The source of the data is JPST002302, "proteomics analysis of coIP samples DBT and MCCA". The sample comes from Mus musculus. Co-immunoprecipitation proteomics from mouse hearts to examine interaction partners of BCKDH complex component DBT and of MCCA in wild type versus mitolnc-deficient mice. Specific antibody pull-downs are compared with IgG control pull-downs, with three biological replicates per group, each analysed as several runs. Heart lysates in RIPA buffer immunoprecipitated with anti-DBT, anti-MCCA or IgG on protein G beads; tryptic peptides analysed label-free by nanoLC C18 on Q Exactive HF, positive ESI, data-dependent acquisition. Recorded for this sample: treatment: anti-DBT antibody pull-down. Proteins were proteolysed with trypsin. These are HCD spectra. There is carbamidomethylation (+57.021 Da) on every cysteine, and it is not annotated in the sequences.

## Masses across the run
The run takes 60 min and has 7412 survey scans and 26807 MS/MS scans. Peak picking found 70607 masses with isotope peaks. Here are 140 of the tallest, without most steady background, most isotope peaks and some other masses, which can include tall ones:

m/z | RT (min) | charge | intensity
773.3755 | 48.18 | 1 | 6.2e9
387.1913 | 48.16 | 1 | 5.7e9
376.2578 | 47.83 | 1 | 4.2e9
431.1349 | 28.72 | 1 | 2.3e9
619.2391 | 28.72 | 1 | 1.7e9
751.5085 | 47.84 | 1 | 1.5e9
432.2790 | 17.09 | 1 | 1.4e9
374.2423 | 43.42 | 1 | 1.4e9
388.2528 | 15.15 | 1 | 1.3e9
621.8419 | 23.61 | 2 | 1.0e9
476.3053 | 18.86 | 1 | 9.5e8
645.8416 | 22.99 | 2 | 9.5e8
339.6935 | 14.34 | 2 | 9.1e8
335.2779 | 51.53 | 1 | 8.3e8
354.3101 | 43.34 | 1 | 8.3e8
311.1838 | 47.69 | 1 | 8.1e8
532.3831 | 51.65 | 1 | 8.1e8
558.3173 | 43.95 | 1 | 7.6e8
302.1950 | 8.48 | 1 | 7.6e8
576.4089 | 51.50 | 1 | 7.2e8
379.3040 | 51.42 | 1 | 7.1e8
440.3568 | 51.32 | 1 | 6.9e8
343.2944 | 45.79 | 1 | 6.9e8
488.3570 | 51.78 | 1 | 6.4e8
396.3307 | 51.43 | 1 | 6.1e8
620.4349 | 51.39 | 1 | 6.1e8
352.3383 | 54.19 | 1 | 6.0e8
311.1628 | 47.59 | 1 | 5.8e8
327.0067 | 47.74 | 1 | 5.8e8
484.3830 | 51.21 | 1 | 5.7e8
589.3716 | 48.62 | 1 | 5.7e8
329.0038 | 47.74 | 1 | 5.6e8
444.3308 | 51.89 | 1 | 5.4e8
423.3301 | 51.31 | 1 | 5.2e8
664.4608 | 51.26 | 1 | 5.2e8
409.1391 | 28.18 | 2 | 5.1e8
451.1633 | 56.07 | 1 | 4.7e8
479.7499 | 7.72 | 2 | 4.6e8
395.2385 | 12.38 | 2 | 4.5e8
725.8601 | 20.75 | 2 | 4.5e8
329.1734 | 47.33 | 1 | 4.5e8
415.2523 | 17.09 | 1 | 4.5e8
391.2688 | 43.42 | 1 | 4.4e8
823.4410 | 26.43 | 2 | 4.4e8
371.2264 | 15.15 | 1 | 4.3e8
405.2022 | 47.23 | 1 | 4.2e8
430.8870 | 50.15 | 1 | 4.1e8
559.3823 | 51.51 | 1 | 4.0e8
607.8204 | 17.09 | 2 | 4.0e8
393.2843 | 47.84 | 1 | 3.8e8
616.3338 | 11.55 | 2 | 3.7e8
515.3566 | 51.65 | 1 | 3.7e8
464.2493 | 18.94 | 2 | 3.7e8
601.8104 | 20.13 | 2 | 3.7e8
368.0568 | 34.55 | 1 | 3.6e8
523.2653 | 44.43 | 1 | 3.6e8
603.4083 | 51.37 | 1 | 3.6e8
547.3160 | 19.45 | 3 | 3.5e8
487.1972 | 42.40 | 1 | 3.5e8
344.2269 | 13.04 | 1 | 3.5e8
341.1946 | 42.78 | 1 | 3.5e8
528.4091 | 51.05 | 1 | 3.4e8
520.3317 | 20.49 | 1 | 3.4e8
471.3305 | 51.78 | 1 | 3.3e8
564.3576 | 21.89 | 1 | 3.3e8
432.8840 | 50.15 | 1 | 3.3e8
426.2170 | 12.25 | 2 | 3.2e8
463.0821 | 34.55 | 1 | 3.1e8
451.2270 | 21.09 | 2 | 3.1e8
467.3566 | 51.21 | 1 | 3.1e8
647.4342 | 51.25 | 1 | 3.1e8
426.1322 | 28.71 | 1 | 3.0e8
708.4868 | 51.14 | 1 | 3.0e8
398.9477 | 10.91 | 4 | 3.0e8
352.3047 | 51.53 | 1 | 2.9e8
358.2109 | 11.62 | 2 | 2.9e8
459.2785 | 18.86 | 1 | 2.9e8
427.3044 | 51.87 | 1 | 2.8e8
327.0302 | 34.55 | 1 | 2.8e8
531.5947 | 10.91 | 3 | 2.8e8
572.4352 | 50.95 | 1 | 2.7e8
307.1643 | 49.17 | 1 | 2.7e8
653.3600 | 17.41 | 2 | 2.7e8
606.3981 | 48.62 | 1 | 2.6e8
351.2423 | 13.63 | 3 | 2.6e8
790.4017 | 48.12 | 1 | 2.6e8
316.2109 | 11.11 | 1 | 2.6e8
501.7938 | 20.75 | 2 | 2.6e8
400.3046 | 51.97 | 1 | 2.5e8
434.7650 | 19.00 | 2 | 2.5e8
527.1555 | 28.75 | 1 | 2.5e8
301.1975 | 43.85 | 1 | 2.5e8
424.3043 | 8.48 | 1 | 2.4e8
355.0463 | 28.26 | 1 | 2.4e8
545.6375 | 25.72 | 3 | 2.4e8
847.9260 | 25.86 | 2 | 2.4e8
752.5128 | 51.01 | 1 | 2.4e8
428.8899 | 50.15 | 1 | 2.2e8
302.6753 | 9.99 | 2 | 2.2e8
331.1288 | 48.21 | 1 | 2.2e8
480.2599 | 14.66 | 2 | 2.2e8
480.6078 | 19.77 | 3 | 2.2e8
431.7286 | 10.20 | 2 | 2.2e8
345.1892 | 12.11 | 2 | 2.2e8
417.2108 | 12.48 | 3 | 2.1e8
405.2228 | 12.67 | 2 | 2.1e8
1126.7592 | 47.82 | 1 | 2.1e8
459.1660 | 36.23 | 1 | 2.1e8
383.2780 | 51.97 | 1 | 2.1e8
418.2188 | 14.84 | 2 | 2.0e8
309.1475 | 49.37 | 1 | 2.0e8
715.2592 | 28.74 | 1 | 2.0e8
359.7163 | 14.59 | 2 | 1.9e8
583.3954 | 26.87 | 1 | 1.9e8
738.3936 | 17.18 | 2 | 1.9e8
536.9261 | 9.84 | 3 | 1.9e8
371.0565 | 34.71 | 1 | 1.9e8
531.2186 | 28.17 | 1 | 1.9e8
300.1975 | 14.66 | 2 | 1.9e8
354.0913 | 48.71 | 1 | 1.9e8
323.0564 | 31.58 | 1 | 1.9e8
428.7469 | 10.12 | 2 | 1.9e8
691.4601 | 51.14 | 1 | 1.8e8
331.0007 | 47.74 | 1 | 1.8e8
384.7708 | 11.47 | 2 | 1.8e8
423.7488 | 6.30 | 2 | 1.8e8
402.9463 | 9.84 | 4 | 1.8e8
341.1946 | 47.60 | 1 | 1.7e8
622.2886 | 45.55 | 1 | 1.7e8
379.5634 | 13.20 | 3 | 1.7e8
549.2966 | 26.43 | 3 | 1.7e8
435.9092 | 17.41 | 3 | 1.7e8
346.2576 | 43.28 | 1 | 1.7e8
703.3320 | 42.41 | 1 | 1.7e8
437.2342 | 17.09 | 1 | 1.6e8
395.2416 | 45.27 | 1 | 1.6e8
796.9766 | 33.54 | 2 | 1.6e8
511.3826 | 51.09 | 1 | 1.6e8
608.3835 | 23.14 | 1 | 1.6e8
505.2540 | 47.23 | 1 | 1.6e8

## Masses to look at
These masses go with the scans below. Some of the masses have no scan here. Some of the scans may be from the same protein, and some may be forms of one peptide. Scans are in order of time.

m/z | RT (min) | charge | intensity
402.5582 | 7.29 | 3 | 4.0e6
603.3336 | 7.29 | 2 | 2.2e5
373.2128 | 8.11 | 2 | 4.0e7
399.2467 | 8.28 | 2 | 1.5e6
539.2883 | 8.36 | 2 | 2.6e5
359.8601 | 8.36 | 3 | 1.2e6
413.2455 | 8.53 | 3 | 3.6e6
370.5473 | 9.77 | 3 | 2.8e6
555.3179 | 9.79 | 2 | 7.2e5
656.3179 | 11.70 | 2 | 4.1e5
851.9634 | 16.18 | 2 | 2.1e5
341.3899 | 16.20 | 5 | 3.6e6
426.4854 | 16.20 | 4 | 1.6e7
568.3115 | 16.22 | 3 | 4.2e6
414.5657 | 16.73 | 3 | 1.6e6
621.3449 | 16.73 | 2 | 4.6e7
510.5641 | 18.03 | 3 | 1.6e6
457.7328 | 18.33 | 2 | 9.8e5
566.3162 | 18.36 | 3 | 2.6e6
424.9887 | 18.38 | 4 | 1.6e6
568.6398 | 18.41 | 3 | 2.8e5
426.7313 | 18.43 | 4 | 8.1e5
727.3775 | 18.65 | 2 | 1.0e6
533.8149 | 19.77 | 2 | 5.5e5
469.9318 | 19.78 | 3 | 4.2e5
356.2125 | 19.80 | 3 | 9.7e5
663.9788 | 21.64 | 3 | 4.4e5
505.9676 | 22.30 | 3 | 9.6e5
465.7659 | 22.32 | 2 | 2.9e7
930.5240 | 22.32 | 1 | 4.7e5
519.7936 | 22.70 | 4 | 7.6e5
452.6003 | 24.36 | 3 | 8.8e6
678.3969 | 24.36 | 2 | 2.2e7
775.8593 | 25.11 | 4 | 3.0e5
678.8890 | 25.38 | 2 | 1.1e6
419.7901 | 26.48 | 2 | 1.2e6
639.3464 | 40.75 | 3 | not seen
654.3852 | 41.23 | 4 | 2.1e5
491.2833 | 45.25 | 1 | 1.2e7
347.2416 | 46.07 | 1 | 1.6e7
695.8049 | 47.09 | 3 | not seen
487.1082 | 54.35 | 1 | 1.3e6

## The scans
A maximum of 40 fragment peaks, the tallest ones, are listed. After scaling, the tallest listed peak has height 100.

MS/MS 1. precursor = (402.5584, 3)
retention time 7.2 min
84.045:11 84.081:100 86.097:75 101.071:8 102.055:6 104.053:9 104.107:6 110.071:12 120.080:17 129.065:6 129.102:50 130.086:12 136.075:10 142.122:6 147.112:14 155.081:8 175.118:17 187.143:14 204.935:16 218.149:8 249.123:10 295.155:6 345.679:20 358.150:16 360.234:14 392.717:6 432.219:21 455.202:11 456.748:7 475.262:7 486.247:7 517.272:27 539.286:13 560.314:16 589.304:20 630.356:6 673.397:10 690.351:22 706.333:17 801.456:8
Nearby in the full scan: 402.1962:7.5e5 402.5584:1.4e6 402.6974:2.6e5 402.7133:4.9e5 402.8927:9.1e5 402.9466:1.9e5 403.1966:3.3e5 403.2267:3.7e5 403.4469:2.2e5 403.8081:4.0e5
Fragment ions: {"175.118": "y1 +R", "432.219": "y3 +QE", "560.314": "y4 +K", "673.397": "y5 +L", "801.456": "y6 +Q", "539.286": "y8++ +FE", "392.717": "y6-NH3++", "456.748": "y7-H2O++", "84.045": "immonium E-H2O", "84.081": "immonium K-NH3", "86.097": "immonium L/I", "101.071": "immonium Q", "102.055": "immonium E", "120.080": "immonium F"}
Best hit: KFEQLKQER
Certainty: 0.99

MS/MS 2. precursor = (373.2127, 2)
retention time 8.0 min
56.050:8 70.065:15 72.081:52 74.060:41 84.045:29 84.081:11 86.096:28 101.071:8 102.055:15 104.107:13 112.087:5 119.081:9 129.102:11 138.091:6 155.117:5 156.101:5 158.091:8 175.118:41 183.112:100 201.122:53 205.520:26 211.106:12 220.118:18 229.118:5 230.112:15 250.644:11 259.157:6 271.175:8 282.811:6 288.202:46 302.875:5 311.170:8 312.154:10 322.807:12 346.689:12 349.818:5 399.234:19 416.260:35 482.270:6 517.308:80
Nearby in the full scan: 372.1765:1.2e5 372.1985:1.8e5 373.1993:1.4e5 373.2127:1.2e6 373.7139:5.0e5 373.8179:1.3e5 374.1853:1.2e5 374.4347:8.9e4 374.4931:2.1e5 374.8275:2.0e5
Fragment ions: {"175.118": "y1 +R", "288.202": "y2 +L", "416.260": "y4 +GA", "517.308": "y5 +T", "259.157": "y5++", "229.118": "b2 +EV", "158.091": "y1-NH3", "271.175": "y2-NH3", "399.234": "y4-NH3", "250.644": "y5-NH3++", "211.106": "b2-H2O", "312.154": "b3-H2O", "102.055": "a1", "201.122": "a2", "230.112": "internal TGA", "72.081": "immonium V", "74.060": "immonium T", "84.045": "immonium E-H2O", "86.096": "immonium L/I", "112.087": "immonium R-NH3"}
Best hit: EVTGALR
Certainty: 0.55

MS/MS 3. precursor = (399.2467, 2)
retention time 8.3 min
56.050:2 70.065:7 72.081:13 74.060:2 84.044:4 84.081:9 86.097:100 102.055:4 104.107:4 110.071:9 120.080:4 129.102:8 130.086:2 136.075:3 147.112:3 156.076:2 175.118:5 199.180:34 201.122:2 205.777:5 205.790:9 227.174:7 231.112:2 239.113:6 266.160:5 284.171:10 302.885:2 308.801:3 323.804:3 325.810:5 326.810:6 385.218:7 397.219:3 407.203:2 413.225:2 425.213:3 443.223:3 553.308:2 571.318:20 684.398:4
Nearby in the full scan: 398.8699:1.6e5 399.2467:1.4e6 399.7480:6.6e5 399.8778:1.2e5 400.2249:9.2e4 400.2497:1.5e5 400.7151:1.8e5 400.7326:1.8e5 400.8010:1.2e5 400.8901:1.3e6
Fragment ions: {"147.112": "y1 +K", "284.171": "y2 +H", "385.218": "y3 +T", "571.318": "y5 +SV", "684.398": "y6 +L", "227.174": "b2 +LL", "129.102": "y1-H2O", "130.086": "y1-NH3", "266.160": "y2-H2O", "553.308": "y5-H2O", "199.180": "a2", "201.122": "internal LS", "239.113": "internal TH", "425.213": "internal SVTH", "72.081": "immonium V", "74.060": "immonium T", "84.081": "immonium K-NH3", "86.097": "immonium L/I", "110.071": "immonium H"}
Best hit: LLSVTHK
Certainty: 0.99

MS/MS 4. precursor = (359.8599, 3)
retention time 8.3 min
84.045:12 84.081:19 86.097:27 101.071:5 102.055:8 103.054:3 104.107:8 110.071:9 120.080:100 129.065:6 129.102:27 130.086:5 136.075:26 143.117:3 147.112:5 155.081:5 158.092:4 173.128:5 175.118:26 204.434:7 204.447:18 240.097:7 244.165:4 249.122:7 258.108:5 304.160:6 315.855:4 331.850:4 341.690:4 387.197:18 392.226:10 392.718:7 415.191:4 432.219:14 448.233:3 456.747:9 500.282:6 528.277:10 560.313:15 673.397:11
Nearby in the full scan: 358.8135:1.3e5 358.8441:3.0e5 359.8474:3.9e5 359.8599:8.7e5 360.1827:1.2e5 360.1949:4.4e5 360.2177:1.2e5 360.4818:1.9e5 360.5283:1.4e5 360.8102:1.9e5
Relative to scan 1, this peptide measures about 128.10 Da lighter. Shared peaks include that scan's y1, y3, y4 and y5.
Fragment ions: {"175.118": "y1 +R", "304.160": "y2 +E", "432.219": "y3 +Q", "560.313": "y4 +K", "673.397": "y5 +L", "158.092": "y1-NH3", "415.191": "y3-NH3", "392.226": "y6-H2O++", "392.718": "y6-NH3++", "456.747": "y7-H2O++", "249.122": "a2", "240.097": "internal EQ-H2O", "258.108": "internal EQ", "84.045": "immonium E-H2O", "84.081": "immonium K-NH3", "86.097": "immonium L/I", "101.071": "immonium Q", "102.055": "immonium E", "120.080": "immonium F"}
Best hit: FEQLKQER
Certainty: 0.99

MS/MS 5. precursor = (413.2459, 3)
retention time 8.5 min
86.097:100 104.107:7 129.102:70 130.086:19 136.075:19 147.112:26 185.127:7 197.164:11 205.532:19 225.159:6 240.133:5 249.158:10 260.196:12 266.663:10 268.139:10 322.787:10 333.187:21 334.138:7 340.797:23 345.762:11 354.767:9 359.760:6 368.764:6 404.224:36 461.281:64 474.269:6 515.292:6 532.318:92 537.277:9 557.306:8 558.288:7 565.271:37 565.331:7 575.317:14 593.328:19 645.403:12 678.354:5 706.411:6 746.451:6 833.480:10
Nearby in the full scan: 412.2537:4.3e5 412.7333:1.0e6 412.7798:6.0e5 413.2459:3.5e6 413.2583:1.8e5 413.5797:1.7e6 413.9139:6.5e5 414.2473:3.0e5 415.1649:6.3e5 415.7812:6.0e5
Fragment ions: {"147.112": "y1 +K", "461.281": "y4 +GTR", "532.318": "y5 +A", "266.663": "y5++", "645.403": "y6 +L", "746.451": "y7 +T", "833.480": "y8 +S", "593.328": "b5", "706.411": "b6 +L", "129.102": "y1-H2O", "130.086": "y1-NH3", "515.292": "y5-NH3", "225.159": "b2-NH3", "474.269": "b4-H2O", "575.317": "b5-H2O", "565.331": "a5", "185.127": "internal LA", "86.097": "immonium L/I", "136.075": "immonium Y"}
Best hit: KIYSTLAGTRK
Certainty: 0.99

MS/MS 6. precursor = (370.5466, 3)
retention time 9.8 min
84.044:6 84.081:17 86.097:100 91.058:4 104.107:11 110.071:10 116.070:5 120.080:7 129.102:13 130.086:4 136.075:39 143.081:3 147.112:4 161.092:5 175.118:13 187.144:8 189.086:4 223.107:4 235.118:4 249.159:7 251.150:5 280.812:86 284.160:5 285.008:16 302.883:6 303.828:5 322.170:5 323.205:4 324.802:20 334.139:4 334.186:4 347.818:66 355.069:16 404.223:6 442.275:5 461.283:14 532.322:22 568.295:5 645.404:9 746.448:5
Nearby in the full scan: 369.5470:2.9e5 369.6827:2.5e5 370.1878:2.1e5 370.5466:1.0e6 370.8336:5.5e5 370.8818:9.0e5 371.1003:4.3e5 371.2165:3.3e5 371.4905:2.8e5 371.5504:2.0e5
Relative to scan 5, this peptide measures about 128.10 Da lighter. Shared peaks include that scan's y1, y4, y5, y6 and y7.
Fragment ions: {"147.112": "y1 +K", "461.283": "y4 +GTR", "532.322": "y5 +A", "645.404": "y6 +L", "323.205": "y6++", "746.448": "y7 +T", "129.102": "y1-H2O", "130.086": "y1-NH3", "249.159": "a2", "84.081": "immonium K-NH3", "86.097": "immonium L/I", "136.075": "immonium Y"}
Best hit: IYSTLAGTRK
Certainty: 0.99

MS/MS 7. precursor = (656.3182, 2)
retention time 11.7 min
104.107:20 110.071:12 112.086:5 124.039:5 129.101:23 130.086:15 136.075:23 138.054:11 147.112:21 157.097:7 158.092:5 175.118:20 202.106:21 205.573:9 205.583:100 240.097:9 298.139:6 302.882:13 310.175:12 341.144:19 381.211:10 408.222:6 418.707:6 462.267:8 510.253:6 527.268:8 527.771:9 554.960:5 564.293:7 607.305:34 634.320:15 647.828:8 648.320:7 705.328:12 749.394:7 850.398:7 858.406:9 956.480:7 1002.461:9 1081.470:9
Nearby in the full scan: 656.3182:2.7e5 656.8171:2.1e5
Fragment ions: {"147.112": "y1 +K", "310.175": "y2 +Y", "381.211": "y3 +A", "510.253": "y4 +E", "607.305": "y5 +P", "858.406": "y7 +NH", "240.097": "b2 +(-17.03)-QQ", "341.144": "b3 +T", "705.328": "b6 +LNH", "1002.461": "b9 +PEA", "129.101": "y1-H2O", "130.086": "y1-NH3", "527.771": "y9-H2O++", "298.139": "internal PEA", "110.071": "immonium H", "136.075": "immonium Y"}
Best hit: (-17.03)-QQTLNHPEAYK
Certainty: 0.99

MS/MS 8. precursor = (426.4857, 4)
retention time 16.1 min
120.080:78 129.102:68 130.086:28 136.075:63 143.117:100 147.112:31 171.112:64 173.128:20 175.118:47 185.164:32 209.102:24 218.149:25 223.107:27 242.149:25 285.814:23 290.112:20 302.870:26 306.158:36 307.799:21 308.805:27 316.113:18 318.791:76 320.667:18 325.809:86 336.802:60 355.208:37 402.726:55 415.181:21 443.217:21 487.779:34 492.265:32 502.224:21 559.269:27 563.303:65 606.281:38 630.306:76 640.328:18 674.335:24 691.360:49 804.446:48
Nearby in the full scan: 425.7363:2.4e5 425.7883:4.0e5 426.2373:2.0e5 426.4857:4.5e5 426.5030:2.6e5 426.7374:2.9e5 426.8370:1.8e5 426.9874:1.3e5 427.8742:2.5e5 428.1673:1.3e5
Fragment ions: {"147.112": "y1 +K", "218.149": "y2 +A", "355.208": "y3 +H", "492.265": "y4 +H", "563.303": "y5 +A", "691.360": "y6 +Q", "804.446": "y7 +L", "402.726": "y7++", "487.779": "y9++ +AV", "559.269": "b5", "630.306": "b6 +A", "129.102": "y1-H2O", "130.086": "y1-NH3", "674.335": "y6-NH3", "242.149": "internal AVA", "316.113": "internal DEA", "415.181": "internal VDEA"}
Best hit: SKVDEAVAVLQAHHAK
Certainty: 0.99

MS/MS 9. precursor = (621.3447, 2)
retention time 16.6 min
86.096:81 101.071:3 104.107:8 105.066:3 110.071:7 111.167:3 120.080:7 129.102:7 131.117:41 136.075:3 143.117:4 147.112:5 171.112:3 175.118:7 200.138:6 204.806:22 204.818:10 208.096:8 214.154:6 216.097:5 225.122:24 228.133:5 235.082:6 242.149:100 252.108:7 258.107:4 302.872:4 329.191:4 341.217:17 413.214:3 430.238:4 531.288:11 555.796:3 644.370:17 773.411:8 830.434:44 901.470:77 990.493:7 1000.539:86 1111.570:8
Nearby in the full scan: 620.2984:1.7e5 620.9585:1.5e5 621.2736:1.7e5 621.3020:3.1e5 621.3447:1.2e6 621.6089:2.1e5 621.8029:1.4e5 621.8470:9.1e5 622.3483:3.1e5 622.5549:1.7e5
Fragment ions: {"175.118": "y1 +R", "329.191": "y3 +GP", "430.238": "y4 +T", "531.288": "y5 +T", "644.370": "y6 +I", "773.411": "y7 +E", "830.434": "y8 +G", "901.470": "y9 +A", "1000.539": "y10 +V", "242.149": "b2 +LQ", "341.217": "b3 +V", "413.214": "y4-NH3", "1111.570": "y11-NH3", "555.796": "y11-H2O++", "225.122": "b2-NH3", "214.154": "a2", "143.117": "internal VA-CO", "171.112": "internal VA", "200.138": "internal QV-CO", "228.133": "internal QV", "258.107": "internal AGE", "86.096": "immonium L/I", "101.071": "immonium Q"}
Best hit: LQVAGEITTGPR
Certainty: 0.99

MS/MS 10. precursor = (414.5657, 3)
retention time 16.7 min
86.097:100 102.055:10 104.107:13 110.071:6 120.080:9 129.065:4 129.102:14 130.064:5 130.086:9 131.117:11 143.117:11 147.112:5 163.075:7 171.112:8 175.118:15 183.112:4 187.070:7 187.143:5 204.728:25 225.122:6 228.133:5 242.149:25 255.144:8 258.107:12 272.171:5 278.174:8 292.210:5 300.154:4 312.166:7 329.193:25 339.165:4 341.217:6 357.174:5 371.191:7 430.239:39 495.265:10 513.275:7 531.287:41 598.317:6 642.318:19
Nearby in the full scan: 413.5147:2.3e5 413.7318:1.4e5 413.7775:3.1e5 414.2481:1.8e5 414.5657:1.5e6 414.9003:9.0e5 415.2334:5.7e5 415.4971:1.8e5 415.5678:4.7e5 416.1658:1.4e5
The same neutral mass as scan 9, in a different charge state and at about the same time. The peaks in common include scan 9's b2, b3, y1, y3, y4 and y5.
Fragment ions: {"175.118": "y1 +R", "272.171": "y2 +P", "329.193": "y3 +G", "430.239": "y4 +T", "531.287": "y5 +T", "242.149": "b2 +LQ", "341.217": "b3 +V", "598.317": "b6 +AGE", "255.144": "y2-NH3", "312.166": "y3-NH3", "513.275": "y5-H2O", "225.122": "b2-NH3", "129.065": "internal AG", "143.117": "internal VA-CO", "171.112": "internal VA", "187.070": "internal GE", "228.133": "internal QV", "258.107": "internal AGE", "300.154": "internal GEI", "357.174": "internal VAGE", "371.191": "internal AGEI", "86.097": "immonium L/I", "102.055": "immonium E"}
Best hit: LQVAGEITTGPR
Certainty: 0.99

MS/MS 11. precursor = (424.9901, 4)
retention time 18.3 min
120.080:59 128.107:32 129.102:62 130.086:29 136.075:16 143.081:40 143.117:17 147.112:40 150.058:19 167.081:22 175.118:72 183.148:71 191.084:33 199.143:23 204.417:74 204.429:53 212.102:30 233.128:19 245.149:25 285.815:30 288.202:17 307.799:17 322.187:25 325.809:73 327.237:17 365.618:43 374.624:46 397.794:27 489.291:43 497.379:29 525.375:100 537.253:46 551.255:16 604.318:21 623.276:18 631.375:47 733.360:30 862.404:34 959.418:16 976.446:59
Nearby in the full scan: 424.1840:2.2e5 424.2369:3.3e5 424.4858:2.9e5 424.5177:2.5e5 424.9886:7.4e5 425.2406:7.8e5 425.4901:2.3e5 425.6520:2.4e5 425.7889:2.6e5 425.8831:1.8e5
Fragment ions: {"175.118": "y1 +R", "489.291": "y3 +WK", "245.149": "y3++", "604.318": "y4 +D", "733.360": "y5 +E", "862.404": "y6 +E", "976.446": "y7 +N", "537.253": "y8++ +P", "327.237": "b3 +KVV", "525.375": "b5 +VV", "959.418": "y7-NH3", "497.379": "a5"}
Best hit: KVVVVVPNEEDWKR
Certainty: 0.99

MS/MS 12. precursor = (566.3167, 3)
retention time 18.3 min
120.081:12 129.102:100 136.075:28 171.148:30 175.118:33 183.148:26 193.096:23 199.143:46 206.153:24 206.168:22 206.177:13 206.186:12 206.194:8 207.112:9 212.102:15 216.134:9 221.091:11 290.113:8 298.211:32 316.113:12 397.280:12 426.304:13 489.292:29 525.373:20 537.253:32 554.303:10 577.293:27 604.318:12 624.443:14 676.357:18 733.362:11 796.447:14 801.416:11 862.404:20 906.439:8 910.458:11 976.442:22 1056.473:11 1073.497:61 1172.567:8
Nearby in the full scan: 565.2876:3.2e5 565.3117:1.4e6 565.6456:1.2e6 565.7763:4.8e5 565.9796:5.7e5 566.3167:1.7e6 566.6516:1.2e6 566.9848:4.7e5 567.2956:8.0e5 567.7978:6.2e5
Same neutral mass as scan 11, at another charge and at about the same time. Shared peaks include that scan's b5, y1, y3, y4, y5, y6, y7 and y8++.
Fragment ions: {"175.118": "y1 +R", "489.292": "y3 +WK", "604.318": "y4 +D", "733.362": "y5 +E", "862.404": "y6 +E", "976.442": "y7 +N", "1073.497": "y8 +P", "537.253": "y8++", "1172.567": "y9 +V", "426.304": "b4", "525.373": "b5 +V", "624.443": "b6 +V", "1056.473": "y8-NH3", "298.211": "internal VVV", "397.280": "internal VVVV"}
Best hit: KVVVVVPNEEDWKR
Certainty: 0.99

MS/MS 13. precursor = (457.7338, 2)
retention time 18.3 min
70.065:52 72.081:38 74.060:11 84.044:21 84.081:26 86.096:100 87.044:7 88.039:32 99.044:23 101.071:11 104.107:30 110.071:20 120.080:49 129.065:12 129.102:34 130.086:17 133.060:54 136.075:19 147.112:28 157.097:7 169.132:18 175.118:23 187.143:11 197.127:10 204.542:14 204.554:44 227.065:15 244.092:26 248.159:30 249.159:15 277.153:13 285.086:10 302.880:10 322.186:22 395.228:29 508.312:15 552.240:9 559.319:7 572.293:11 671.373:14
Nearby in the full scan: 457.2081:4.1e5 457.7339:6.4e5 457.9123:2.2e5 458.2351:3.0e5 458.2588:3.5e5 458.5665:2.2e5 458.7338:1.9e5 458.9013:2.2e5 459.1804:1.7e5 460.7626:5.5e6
Fragment ions: {"147.112": "y1 +K", "248.159": "y2 +T", "395.228": "y3 +F", "508.312": "y4 +L", "671.373": "y5 +Y", "244.092": "b2 +DQ", "129.102": "y1-H2O", "130.086": "y1-NH3", "227.065": "b2-NH3", "88.039": "a1", "74.060": "immonium T", "84.044": "immonium Q-NH3", "84.081": "immonium K-NH3", "86.096": "immonium L/I", "101.071": "immonium Q", "120.080": "immonium F", "136.075": "immonium Y"}
Best hit: DQYLFTK
Certainty: 0.99

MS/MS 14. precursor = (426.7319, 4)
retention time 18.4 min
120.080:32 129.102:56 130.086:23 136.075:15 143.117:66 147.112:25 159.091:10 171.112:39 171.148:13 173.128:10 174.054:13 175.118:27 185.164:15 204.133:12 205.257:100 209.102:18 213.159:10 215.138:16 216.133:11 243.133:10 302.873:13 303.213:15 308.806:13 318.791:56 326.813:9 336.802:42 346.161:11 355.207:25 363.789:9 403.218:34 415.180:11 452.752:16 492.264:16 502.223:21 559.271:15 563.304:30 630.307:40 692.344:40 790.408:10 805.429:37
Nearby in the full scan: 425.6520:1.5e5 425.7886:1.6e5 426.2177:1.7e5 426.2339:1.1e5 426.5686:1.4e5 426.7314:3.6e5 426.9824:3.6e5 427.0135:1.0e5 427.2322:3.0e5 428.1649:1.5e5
Compared with scan 8, this peptide measures about 0.98 Da heavier. The peaks in common include scan 8's b5, b6, y1, y3, y4 and y5. Shifted by that mass, divided by the ion's charge: that scan's y6 to 692.344, y7 to 805.429, y7++ to 403.218.
Fragment ions: {"147.112": "y1 +K", "355.207": "y3 +HA", "492.264": "y4 +H", "563.304": "y5 +A", "692.344": "y6 +Q(+0.98)", "805.429": "y7 +L", "403.218": "y7++", "452.752": "y8++ +V", "216.133": "b2 +SK", "559.271": "b5 +VDE", "630.307": "b6 +A", "129.102": "y1-H2O", "130.086": "y1-NH3", "346.161": "internal AHH", "415.180": "internal VDEA"}
Best hit: SKVDEAVAVLQ(+0.98)AHHAK
Certainty: 0.99

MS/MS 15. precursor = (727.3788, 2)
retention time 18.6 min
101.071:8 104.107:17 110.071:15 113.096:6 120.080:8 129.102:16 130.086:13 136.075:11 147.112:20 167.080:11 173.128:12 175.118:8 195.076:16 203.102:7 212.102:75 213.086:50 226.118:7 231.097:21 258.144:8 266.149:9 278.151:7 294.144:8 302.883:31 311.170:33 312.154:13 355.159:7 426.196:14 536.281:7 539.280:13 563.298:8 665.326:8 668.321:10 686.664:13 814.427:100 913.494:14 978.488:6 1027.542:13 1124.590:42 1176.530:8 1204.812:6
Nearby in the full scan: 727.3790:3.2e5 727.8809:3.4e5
Fragment ions: {"147.112": "y1 +K", "814.427": "y7", "913.494": "y8 +V", "1027.542": "y9 +N", "1124.590": "y10 +P", "231.097": "b2 +ET", "129.102": "y1-H2O", "130.086": "y1-NH3", "258.144": "y2-H2O", "213.086": "b2-H2O", "312.154": "b3-H2O", "203.102": "a2", "212.102": "internal PN", "226.118": "internal PQ", "311.170": "internal VPN", "355.159": "internal PQE", "426.196": "internal PQEA", "536.281": "internal PNVPQ", "539.280": "internal PQEAL", "665.326": "internal PNVPQE", "668.321": "internal PQEALE", "101.071": "immonium Q"}
Best hit: ETVPNVPQEALEK
Certainty: 0.99

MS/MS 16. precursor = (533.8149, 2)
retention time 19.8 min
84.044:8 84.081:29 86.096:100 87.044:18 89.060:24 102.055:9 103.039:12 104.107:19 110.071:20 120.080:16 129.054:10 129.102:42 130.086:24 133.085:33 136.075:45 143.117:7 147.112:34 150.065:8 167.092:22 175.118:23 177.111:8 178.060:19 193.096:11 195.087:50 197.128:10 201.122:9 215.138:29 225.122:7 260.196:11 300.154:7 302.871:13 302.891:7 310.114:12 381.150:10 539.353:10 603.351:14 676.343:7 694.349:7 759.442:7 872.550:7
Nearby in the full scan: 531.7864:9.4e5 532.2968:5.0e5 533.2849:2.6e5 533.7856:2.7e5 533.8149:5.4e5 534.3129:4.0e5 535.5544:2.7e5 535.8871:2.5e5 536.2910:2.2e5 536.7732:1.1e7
Fragment ions: {"147.112": "y1 +K", "260.196": "y2 +L", "195.087": "b2 +GH", "310.114": "b3 +D", "381.150": "b4 +A", "694.349": "b7 +IVT", "129.102": "y1-H2O", "130.086": "y1-NH3", "676.343": "b7-H2O", "167.092": "a2", "197.128": "internal TL-H2O", "201.122": "internal VT", "215.138": "internal TL", "300.154": "internal DAI", "84.081": "immonium K-NH3", "86.096": "immonium L/I", "110.071": "immonium H"}
Best hit: GHDAIVTLLK
Certainty: 0.99

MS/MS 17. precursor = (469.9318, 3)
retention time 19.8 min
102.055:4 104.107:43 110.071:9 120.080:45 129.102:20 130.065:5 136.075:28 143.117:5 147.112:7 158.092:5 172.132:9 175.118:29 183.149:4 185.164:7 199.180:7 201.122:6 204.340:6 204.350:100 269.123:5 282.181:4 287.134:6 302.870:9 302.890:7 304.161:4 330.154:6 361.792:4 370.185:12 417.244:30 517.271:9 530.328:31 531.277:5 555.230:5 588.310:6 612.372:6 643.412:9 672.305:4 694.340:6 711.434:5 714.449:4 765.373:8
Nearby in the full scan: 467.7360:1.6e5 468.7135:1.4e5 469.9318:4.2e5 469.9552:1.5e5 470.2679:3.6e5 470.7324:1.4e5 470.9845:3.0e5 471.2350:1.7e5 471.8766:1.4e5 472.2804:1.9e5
Fragment ions: {"175.118": "y1 +R", "304.161": "y2 +E", "417.244": "y3 +I", "530.328": "y4 +I", "643.412": "y5 +I", "714.449": "y6 +A", "531.277": "b5", "694.340": "b6 +Y", "765.373": "b7 +A", "158.092": "y1-NH3", "287.134": "y2-NH3", "102.055": "immonium E", "136.075": "immonium Y"}
Best hit: KVSESYAIIIER
Certainty: 0.99

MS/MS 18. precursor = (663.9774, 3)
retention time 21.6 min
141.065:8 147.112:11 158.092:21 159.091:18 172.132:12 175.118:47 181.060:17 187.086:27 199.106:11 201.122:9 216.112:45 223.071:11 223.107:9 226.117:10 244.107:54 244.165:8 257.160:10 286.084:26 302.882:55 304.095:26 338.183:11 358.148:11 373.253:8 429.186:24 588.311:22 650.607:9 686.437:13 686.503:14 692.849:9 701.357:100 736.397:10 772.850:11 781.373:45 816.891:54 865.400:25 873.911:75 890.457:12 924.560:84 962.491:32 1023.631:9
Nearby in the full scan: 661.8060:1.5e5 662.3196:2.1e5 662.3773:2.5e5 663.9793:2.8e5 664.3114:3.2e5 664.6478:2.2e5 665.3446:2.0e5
Fragment ions: {"175.118": "y1 +R", "373.253": "y3 +VV", "736.397": "y6 +FSE", "962.491": "y8 +PE", "588.311": "y10++ +GR", "701.357": "y12++ +PE", "781.373": "y13++ +C", "816.891": "y14++ +A", "873.911": "y15++ +N", "244.107": "b2 +GW", "358.148": "b3 +N", "429.186": "b4 +A", "158.092": "y1-NH3", "257.160": "y2-NH3", "692.849": "y12-NH3++", "865.400": "y15-NH3++", "216.112": "a2", "159.091": "immonium W"}
Best hit: GWNACPEGRPEFSEVVR
Certainty: 0.99

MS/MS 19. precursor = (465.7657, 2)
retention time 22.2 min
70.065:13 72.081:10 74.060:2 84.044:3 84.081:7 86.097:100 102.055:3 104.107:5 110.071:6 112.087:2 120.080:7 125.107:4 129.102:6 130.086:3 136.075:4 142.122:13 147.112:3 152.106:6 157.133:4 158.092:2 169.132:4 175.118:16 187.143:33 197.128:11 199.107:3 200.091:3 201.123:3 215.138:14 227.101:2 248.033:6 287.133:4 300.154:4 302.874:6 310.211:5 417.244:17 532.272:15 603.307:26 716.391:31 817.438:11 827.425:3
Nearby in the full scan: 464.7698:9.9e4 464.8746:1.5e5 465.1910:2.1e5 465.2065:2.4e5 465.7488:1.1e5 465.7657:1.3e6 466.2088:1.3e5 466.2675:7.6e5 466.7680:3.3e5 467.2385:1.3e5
Fragment ions: {"175.118": "y1 +R", "417.244": "y3 +IE", "532.272": "y4 +D", "603.307": "y5 +A", "716.391": "y6 +L", "817.438": "y7 +T", "215.138": "b2 +LT", "158.092": "y1-NH3", "287.133": "y2-NH3", "197.128": "b2-H2O", "310.211": "b3-H2O", "187.143": "a2", "300.154": "internal LAD", "74.060": "immonium T", "84.044": "immonium E-H2O", "86.097": "immonium L/I", "102.055": "immonium E", "112.087": "immonium R-NH3"}
Best hit: LTLADIER
Certainty: 0.99

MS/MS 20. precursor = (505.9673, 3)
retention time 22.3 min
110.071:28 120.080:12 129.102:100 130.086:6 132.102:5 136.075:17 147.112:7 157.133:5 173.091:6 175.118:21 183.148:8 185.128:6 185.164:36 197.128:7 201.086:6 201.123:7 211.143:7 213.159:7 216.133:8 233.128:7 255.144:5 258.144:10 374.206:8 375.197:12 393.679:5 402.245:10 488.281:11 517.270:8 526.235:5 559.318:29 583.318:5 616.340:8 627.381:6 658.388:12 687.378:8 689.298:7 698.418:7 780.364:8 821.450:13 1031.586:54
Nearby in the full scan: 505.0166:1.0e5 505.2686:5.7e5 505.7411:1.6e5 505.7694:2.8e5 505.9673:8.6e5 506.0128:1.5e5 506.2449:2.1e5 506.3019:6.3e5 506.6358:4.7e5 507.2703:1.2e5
Fragment ions: {"175.118": "y1 +R", "375.197": "y3 +AQ(+0.98)", "488.281": "y4 +L", "559.318": "y5 +A", "658.388": "y6 +V", "821.450": "y7 +Y", "1031.586": "y9 +PL", "213.159": "b2 +IV", "185.164": "a2", "374.206": "internal PLY", "136.075": "immonium Y"}
Best hit: IVGSKPLYVALAQ(+0.98)R
Certainty: 0.98

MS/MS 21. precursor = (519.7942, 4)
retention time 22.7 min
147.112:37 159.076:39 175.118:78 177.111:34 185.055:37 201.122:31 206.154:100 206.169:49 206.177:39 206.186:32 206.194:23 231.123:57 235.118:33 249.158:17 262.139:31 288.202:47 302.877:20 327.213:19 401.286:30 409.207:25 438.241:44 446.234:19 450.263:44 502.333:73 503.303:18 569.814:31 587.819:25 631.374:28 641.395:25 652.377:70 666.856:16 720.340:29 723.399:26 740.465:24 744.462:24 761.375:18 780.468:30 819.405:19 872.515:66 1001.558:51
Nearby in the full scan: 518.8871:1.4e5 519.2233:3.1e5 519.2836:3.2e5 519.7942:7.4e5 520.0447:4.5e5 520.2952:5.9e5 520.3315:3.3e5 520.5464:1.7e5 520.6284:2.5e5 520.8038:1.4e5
Fragment ions: {"175.118": "y1 +R", "288.202": "y2 +L", "401.286": "y3 +L", "502.333": "y4 +T", "631.374": "y5 +E", "744.462": "y6 +L", "872.515": "y8 +GA", "1001.558": "y9 +E", "569.814": "y10++ +H", "159.076": "b2 +SA", "666.856": "b13++", "723.399": "b14++ +L", "327.213": "internal LGR"}
Best hit: SALGRPLDKHEGALETLLR
Certainty: 0.99

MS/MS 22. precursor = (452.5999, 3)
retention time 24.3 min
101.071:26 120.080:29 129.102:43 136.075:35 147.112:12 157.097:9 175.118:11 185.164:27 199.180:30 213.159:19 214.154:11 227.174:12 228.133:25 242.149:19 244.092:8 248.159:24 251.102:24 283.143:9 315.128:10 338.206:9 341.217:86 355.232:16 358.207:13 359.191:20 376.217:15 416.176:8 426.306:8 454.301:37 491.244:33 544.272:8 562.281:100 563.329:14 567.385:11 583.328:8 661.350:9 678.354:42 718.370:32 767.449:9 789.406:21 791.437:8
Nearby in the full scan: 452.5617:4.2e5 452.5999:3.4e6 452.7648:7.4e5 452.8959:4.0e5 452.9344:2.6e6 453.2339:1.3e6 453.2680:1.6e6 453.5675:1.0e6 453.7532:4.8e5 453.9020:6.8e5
Fragment ions: {"147.112": "y1 +K", "248.159": "y2 +T", "376.217": "y3 +Q", "491.244": "y4 +D", "562.281": "y5 +A", "661.350": "y6 +V", "718.370": "y7 +G", "789.406": "y8 +A", "213.159": "b2 +IV", "341.217": "b3 +Q", "454.301": "b4 +L", "567.385": "b5 +L", "129.102": "y1-H2O", "358.207": "y3-H2O", "359.191": "y3-NH3", "544.272": "y5-H2O", "185.164": "a2", "426.306": "a4", "157.097": "internal GV", "199.180": "internal LL-CO", "214.154": "internal QL-CO", "227.174": "internal LL", "228.133": "internal VQ", "242.149": "internal QL", "244.092": "internal DQ", "315.128": "internal ADQ", "355.232": "internal QLL", "416.176": "internal ADQT", "101.071": "immonium Q"}
Best hit: IVQLLAGVADQTK
Certainty: 0.99

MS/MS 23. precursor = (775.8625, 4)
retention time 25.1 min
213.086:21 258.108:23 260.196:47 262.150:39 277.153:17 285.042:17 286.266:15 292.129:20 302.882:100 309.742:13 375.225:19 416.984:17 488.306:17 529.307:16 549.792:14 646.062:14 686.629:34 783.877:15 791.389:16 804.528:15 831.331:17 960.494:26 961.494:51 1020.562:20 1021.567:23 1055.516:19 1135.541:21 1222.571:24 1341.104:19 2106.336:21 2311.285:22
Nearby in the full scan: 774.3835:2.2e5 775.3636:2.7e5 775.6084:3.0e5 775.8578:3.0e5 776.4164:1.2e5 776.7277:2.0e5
Fragment ions: no ion series assigned
Best hit: unidentified

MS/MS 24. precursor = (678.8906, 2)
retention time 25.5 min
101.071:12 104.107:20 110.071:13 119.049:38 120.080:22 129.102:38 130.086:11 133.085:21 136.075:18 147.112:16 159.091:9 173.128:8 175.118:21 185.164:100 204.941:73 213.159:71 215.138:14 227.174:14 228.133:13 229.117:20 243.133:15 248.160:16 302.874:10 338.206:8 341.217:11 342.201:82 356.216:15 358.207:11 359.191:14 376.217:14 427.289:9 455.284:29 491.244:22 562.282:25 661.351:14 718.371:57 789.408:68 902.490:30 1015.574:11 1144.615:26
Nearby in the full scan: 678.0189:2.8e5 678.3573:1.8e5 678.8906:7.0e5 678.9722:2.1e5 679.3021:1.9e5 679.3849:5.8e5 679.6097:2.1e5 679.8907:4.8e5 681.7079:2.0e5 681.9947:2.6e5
Relative to scan 22, the neutral mass is about 0.99 Da heavier. Recurring here: scan 22's y1, y2, y3, y4, y5, y6, y7 and y8. Shifted by that mass: that scan's b3 to 342.201, b4 to 455.284.
Fragment ions: {"147.112": "y1 +K", "248.160": "y2 +T", "376.217": "y3 +Q", "491.244": "y4 +D", "562.282": "y5 +A", "661.351": "y6 +V", "718.371": "y7 +G", "789.408": "y8 +A", "902.490": "y9 +L", "1015.574": "y10 +L", "1144.615": "y11 +Q(+0.98)", "213.159": "b2 +IV", "342.201": "b3 +Q(+0.98)", "455.284": "b4 +L", "129.102": "y1-H2O", "130.086": "y1-NH3", "358.207": "y3-H2O", "359.191": "y3-NH3", "185.164": "a2", "427.289": "a4", "215.138": "internal Q(+0.98)L-CO", "227.174": "internal LL", "228.133": "internal AGV", "229.117": "internal VQ(+0.98)", "243.133": "internal Q(+0.98)L", "341.217": "internal LAGV", "356.216": "internal Q(+0.98)LL", "101.071": "immonium Q"}
Best hit: IVQ(+0.98)LLAGVADQTK
Certainty: 0.99

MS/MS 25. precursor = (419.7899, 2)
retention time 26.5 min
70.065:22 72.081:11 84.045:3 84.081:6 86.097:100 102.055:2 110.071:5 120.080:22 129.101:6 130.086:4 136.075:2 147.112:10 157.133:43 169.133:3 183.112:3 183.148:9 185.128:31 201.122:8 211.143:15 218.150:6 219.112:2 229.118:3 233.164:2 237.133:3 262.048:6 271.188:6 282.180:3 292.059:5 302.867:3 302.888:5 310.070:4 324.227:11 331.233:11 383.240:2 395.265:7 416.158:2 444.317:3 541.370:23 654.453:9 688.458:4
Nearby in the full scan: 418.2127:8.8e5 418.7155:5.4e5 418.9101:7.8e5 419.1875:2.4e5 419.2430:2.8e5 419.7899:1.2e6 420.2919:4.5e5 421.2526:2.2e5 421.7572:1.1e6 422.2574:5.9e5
Fragment ions: {"147.112": "y1 +K", "218.150": "y2 +A", "331.233": "y3 +L", "444.317": "y4 +I", "541.370": "y5 +P", "271.188": "y5++", "654.453": "y6 +L", "185.128": "b2 +AL", "395.265": "b4 +LP", "129.101": "y1-H2O", "130.086": "y1-NH3", "201.122": "y2-NH3", "157.133": "a2", "183.148": "internal LP-CO", "211.143": "internal LP", "324.227": "internal LLP", "70.065": "immonium P", "84.081": "immonium K-NH3", "86.097": "immonium L/I"}
Best hit: ALLPILAK
Certainty: 0.99

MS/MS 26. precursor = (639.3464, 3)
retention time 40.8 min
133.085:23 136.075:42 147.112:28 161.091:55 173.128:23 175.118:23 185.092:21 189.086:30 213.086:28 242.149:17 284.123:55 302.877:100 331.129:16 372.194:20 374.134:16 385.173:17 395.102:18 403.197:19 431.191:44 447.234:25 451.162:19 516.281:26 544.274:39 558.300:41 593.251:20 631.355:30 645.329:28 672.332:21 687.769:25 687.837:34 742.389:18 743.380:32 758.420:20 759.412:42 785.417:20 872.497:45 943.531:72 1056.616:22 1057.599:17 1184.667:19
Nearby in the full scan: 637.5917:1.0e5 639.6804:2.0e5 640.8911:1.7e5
Fragment ions: {"147.112": "y1 +K", "447.234": "y3 +HY", "631.355": "y5 +LA", "759.412": "y6 +Q", "872.497": "y7 +L", "943.531": "y8 +A", "1056.616": "y9 +L", "1184.667": "y10 +Q", "189.086": "b2 +TS", "742.389": "y6-NH3", "161.091": "a2", "284.123": "internal PDA", "431.191": "internal PDAF", "544.274": "internal PDAFI", "672.332": "internal PDAFIQ", "136.075": "immonium Y"}
Best hit: TSPDAFIQLALQLAHYK
Certainty: 0.99

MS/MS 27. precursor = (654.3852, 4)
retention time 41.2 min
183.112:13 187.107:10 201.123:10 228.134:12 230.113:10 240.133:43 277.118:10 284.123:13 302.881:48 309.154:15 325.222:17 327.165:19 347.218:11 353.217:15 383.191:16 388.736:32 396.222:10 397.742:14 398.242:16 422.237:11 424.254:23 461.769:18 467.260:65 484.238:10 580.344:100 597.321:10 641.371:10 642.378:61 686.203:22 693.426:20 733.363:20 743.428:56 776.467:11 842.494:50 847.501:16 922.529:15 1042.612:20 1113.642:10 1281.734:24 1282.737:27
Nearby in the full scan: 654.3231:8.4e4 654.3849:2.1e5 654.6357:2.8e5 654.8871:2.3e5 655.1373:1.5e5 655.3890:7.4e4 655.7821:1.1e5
Fragment ions: {"642.378": "y6", "743.428": "y7 +T", "842.494": "y8 +V", "1042.612": "y10 +SL", "1113.642": "y11 +A", "1281.734": "y13 +PA", "641.371": "y13++", "183.112": "b2 +(+26.02)-VG", "240.133": "b3 +G", "353.217": "b4 +I", "467.260": "b5 +N", "580.344": "b6 +L", "693.426": "b7 +L", "922.529": "b10 +TAG", "776.467": "b8-H2O", "847.501": "b9-H2O", "325.222": "a4", "201.123": "internal SL", "228.134": "internal IN", "230.113": "internal TAG", "284.123": "internal PAD", "327.165": "internal PAAS", "383.191": "internal PADV", "1282.737": "y13 isotope"}
Best hit: (+26.02)-VGGINLLTAGALAGVPAASLVTPADVIK
Certainty: 0.40

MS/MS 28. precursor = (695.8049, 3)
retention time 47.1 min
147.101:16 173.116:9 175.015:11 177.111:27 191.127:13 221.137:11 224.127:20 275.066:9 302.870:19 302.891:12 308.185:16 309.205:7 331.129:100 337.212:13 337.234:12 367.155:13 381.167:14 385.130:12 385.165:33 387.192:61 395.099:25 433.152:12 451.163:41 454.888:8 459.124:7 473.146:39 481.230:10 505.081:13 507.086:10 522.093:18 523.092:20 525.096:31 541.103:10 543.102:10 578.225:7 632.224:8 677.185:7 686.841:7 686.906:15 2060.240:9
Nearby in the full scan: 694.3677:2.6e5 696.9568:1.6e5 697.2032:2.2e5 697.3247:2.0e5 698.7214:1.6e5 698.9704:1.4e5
Fragment ions: no ion series assigned
Best hit: not identified

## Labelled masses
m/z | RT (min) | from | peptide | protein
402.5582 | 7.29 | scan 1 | KFEQLKQER | Pabpc4
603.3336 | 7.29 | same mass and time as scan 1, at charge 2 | KFEQLKQER | Pabpc4
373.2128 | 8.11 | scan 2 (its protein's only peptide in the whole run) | EVTGALR (uncertain) | Or2ag19, if the peptide is right (rests on one peptide)
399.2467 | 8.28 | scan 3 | LLSVTHK | Vwa8
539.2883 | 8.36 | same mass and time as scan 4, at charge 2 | FEQLKQER | Pabpc4
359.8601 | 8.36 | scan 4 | FEQLKQER | Pabpc4
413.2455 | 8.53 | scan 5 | KIYSTLAGTRK | Slc25a12
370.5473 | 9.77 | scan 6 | IYSTLAGTRK | Slc25a12
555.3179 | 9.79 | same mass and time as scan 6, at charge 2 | IYSTLAGTRK | Slc25a12
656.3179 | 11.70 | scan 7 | (-17.03)-QQTLNHPEAYK | Znf326
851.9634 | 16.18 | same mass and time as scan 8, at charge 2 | SKVDEAVAVLQAHHAK | Pabpc4
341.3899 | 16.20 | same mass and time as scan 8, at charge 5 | SKVDEAVAVLQAHHAK | Pabpc4
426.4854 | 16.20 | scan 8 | SKVDEAVAVLQAHHAK | Pabpc4
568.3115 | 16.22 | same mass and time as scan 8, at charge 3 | SKVDEAVAVLQAHHAK | Pabpc4
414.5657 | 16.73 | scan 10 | LQVAGEITTGPR | Slc25a12 (or a close relative)
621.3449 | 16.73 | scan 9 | LQVAGEITTGPR | Slc25a12 (or a close relative)
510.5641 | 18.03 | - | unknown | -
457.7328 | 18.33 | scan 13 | DQYLFTK | Spg7
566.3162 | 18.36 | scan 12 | KVVVVVPNEEDWKR | Hnrnpul2
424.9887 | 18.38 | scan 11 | KVVVVVPNEEDWKR | Hnrnpul2
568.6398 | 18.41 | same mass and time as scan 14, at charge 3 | SKVDEAVAVLQ(+0.98)AHHAK | Pabpc4
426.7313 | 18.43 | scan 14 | SKVDEAVAVLQ(+0.98)AHHAK | Pabpc4
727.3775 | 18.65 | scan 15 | ETVPNVPQEALEK | Vwa8
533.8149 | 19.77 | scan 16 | GHDAIVTLLK | Tnni3k
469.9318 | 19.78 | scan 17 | KVSESYAIIIER | Tnni3k
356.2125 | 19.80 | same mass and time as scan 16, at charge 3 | GHDAIVTLLK | Tnni3k
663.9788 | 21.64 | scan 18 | GWNACPEGRPEFSEVVR | Tnni3k
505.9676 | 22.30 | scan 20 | IVGSKPLYVALAQ(+0.98)R | Pabpc4
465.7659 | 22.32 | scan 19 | LTLADIER | Slc25a12
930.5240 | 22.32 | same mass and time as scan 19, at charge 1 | LTLADIER | Slc25a12
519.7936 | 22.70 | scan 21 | SALGRPLDKHEGALETLLR | Pdcd6ip
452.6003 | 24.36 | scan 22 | IVQLLAGVADQTK | Slc25a12
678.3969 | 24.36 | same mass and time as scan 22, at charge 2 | IVQLLAGVADQTK | Slc25a12
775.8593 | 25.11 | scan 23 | unknown | -
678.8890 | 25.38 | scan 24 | IVQ(+0.98)LLAGVADQTK | Slc25a12
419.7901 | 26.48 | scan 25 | ALLPILAK | Ptcd1
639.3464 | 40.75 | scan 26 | TSPDAFIQLALQLAHYK | Cpt1a
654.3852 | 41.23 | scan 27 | (+26.02)-VGGINLLTAGALAGVPAASLVTPADVIK (only a guess) | Slc25a12, if the peptide is right
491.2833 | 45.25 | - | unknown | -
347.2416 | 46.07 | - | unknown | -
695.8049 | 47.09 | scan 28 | unknown | -
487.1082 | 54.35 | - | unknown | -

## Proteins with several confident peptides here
- Scans 1, 4, 8, 14 and 20: 4 peptides of Polyadenylate-binding protein (Pabpc4, Q6PHQ9). These scans cover residues 279-287, 357-370 and 630-645 of its 660 residues.
- Scans 3 and 15: 2 peptides of von Willebrand factor A domain-containing protein 8 (Vwa8, Q8CC88). These scans cover residues 621-640 of its 1905 residues.
- Scans 5, 6, 9, 10, 19, 22 and 24: 5 peptides of Electrogenic aspartate/glutamate antiporter SLC25A12, mitochondrial (Slc25a12, Q8BH59). These scans cover residues 56-68, 234-244, 284-291 and 454-465 of its 677 residues. 1 of the peptides could also come from a close relative. Scan 27 may belong here too.
- Scans 16, 17 and 18: 3 peptides of Serine/threonine-protein kinase TNNI3K (Tnni3k, Q5GIG6). These scans cover residues 19-30, 392-401 and 700-716 of its 834 residues.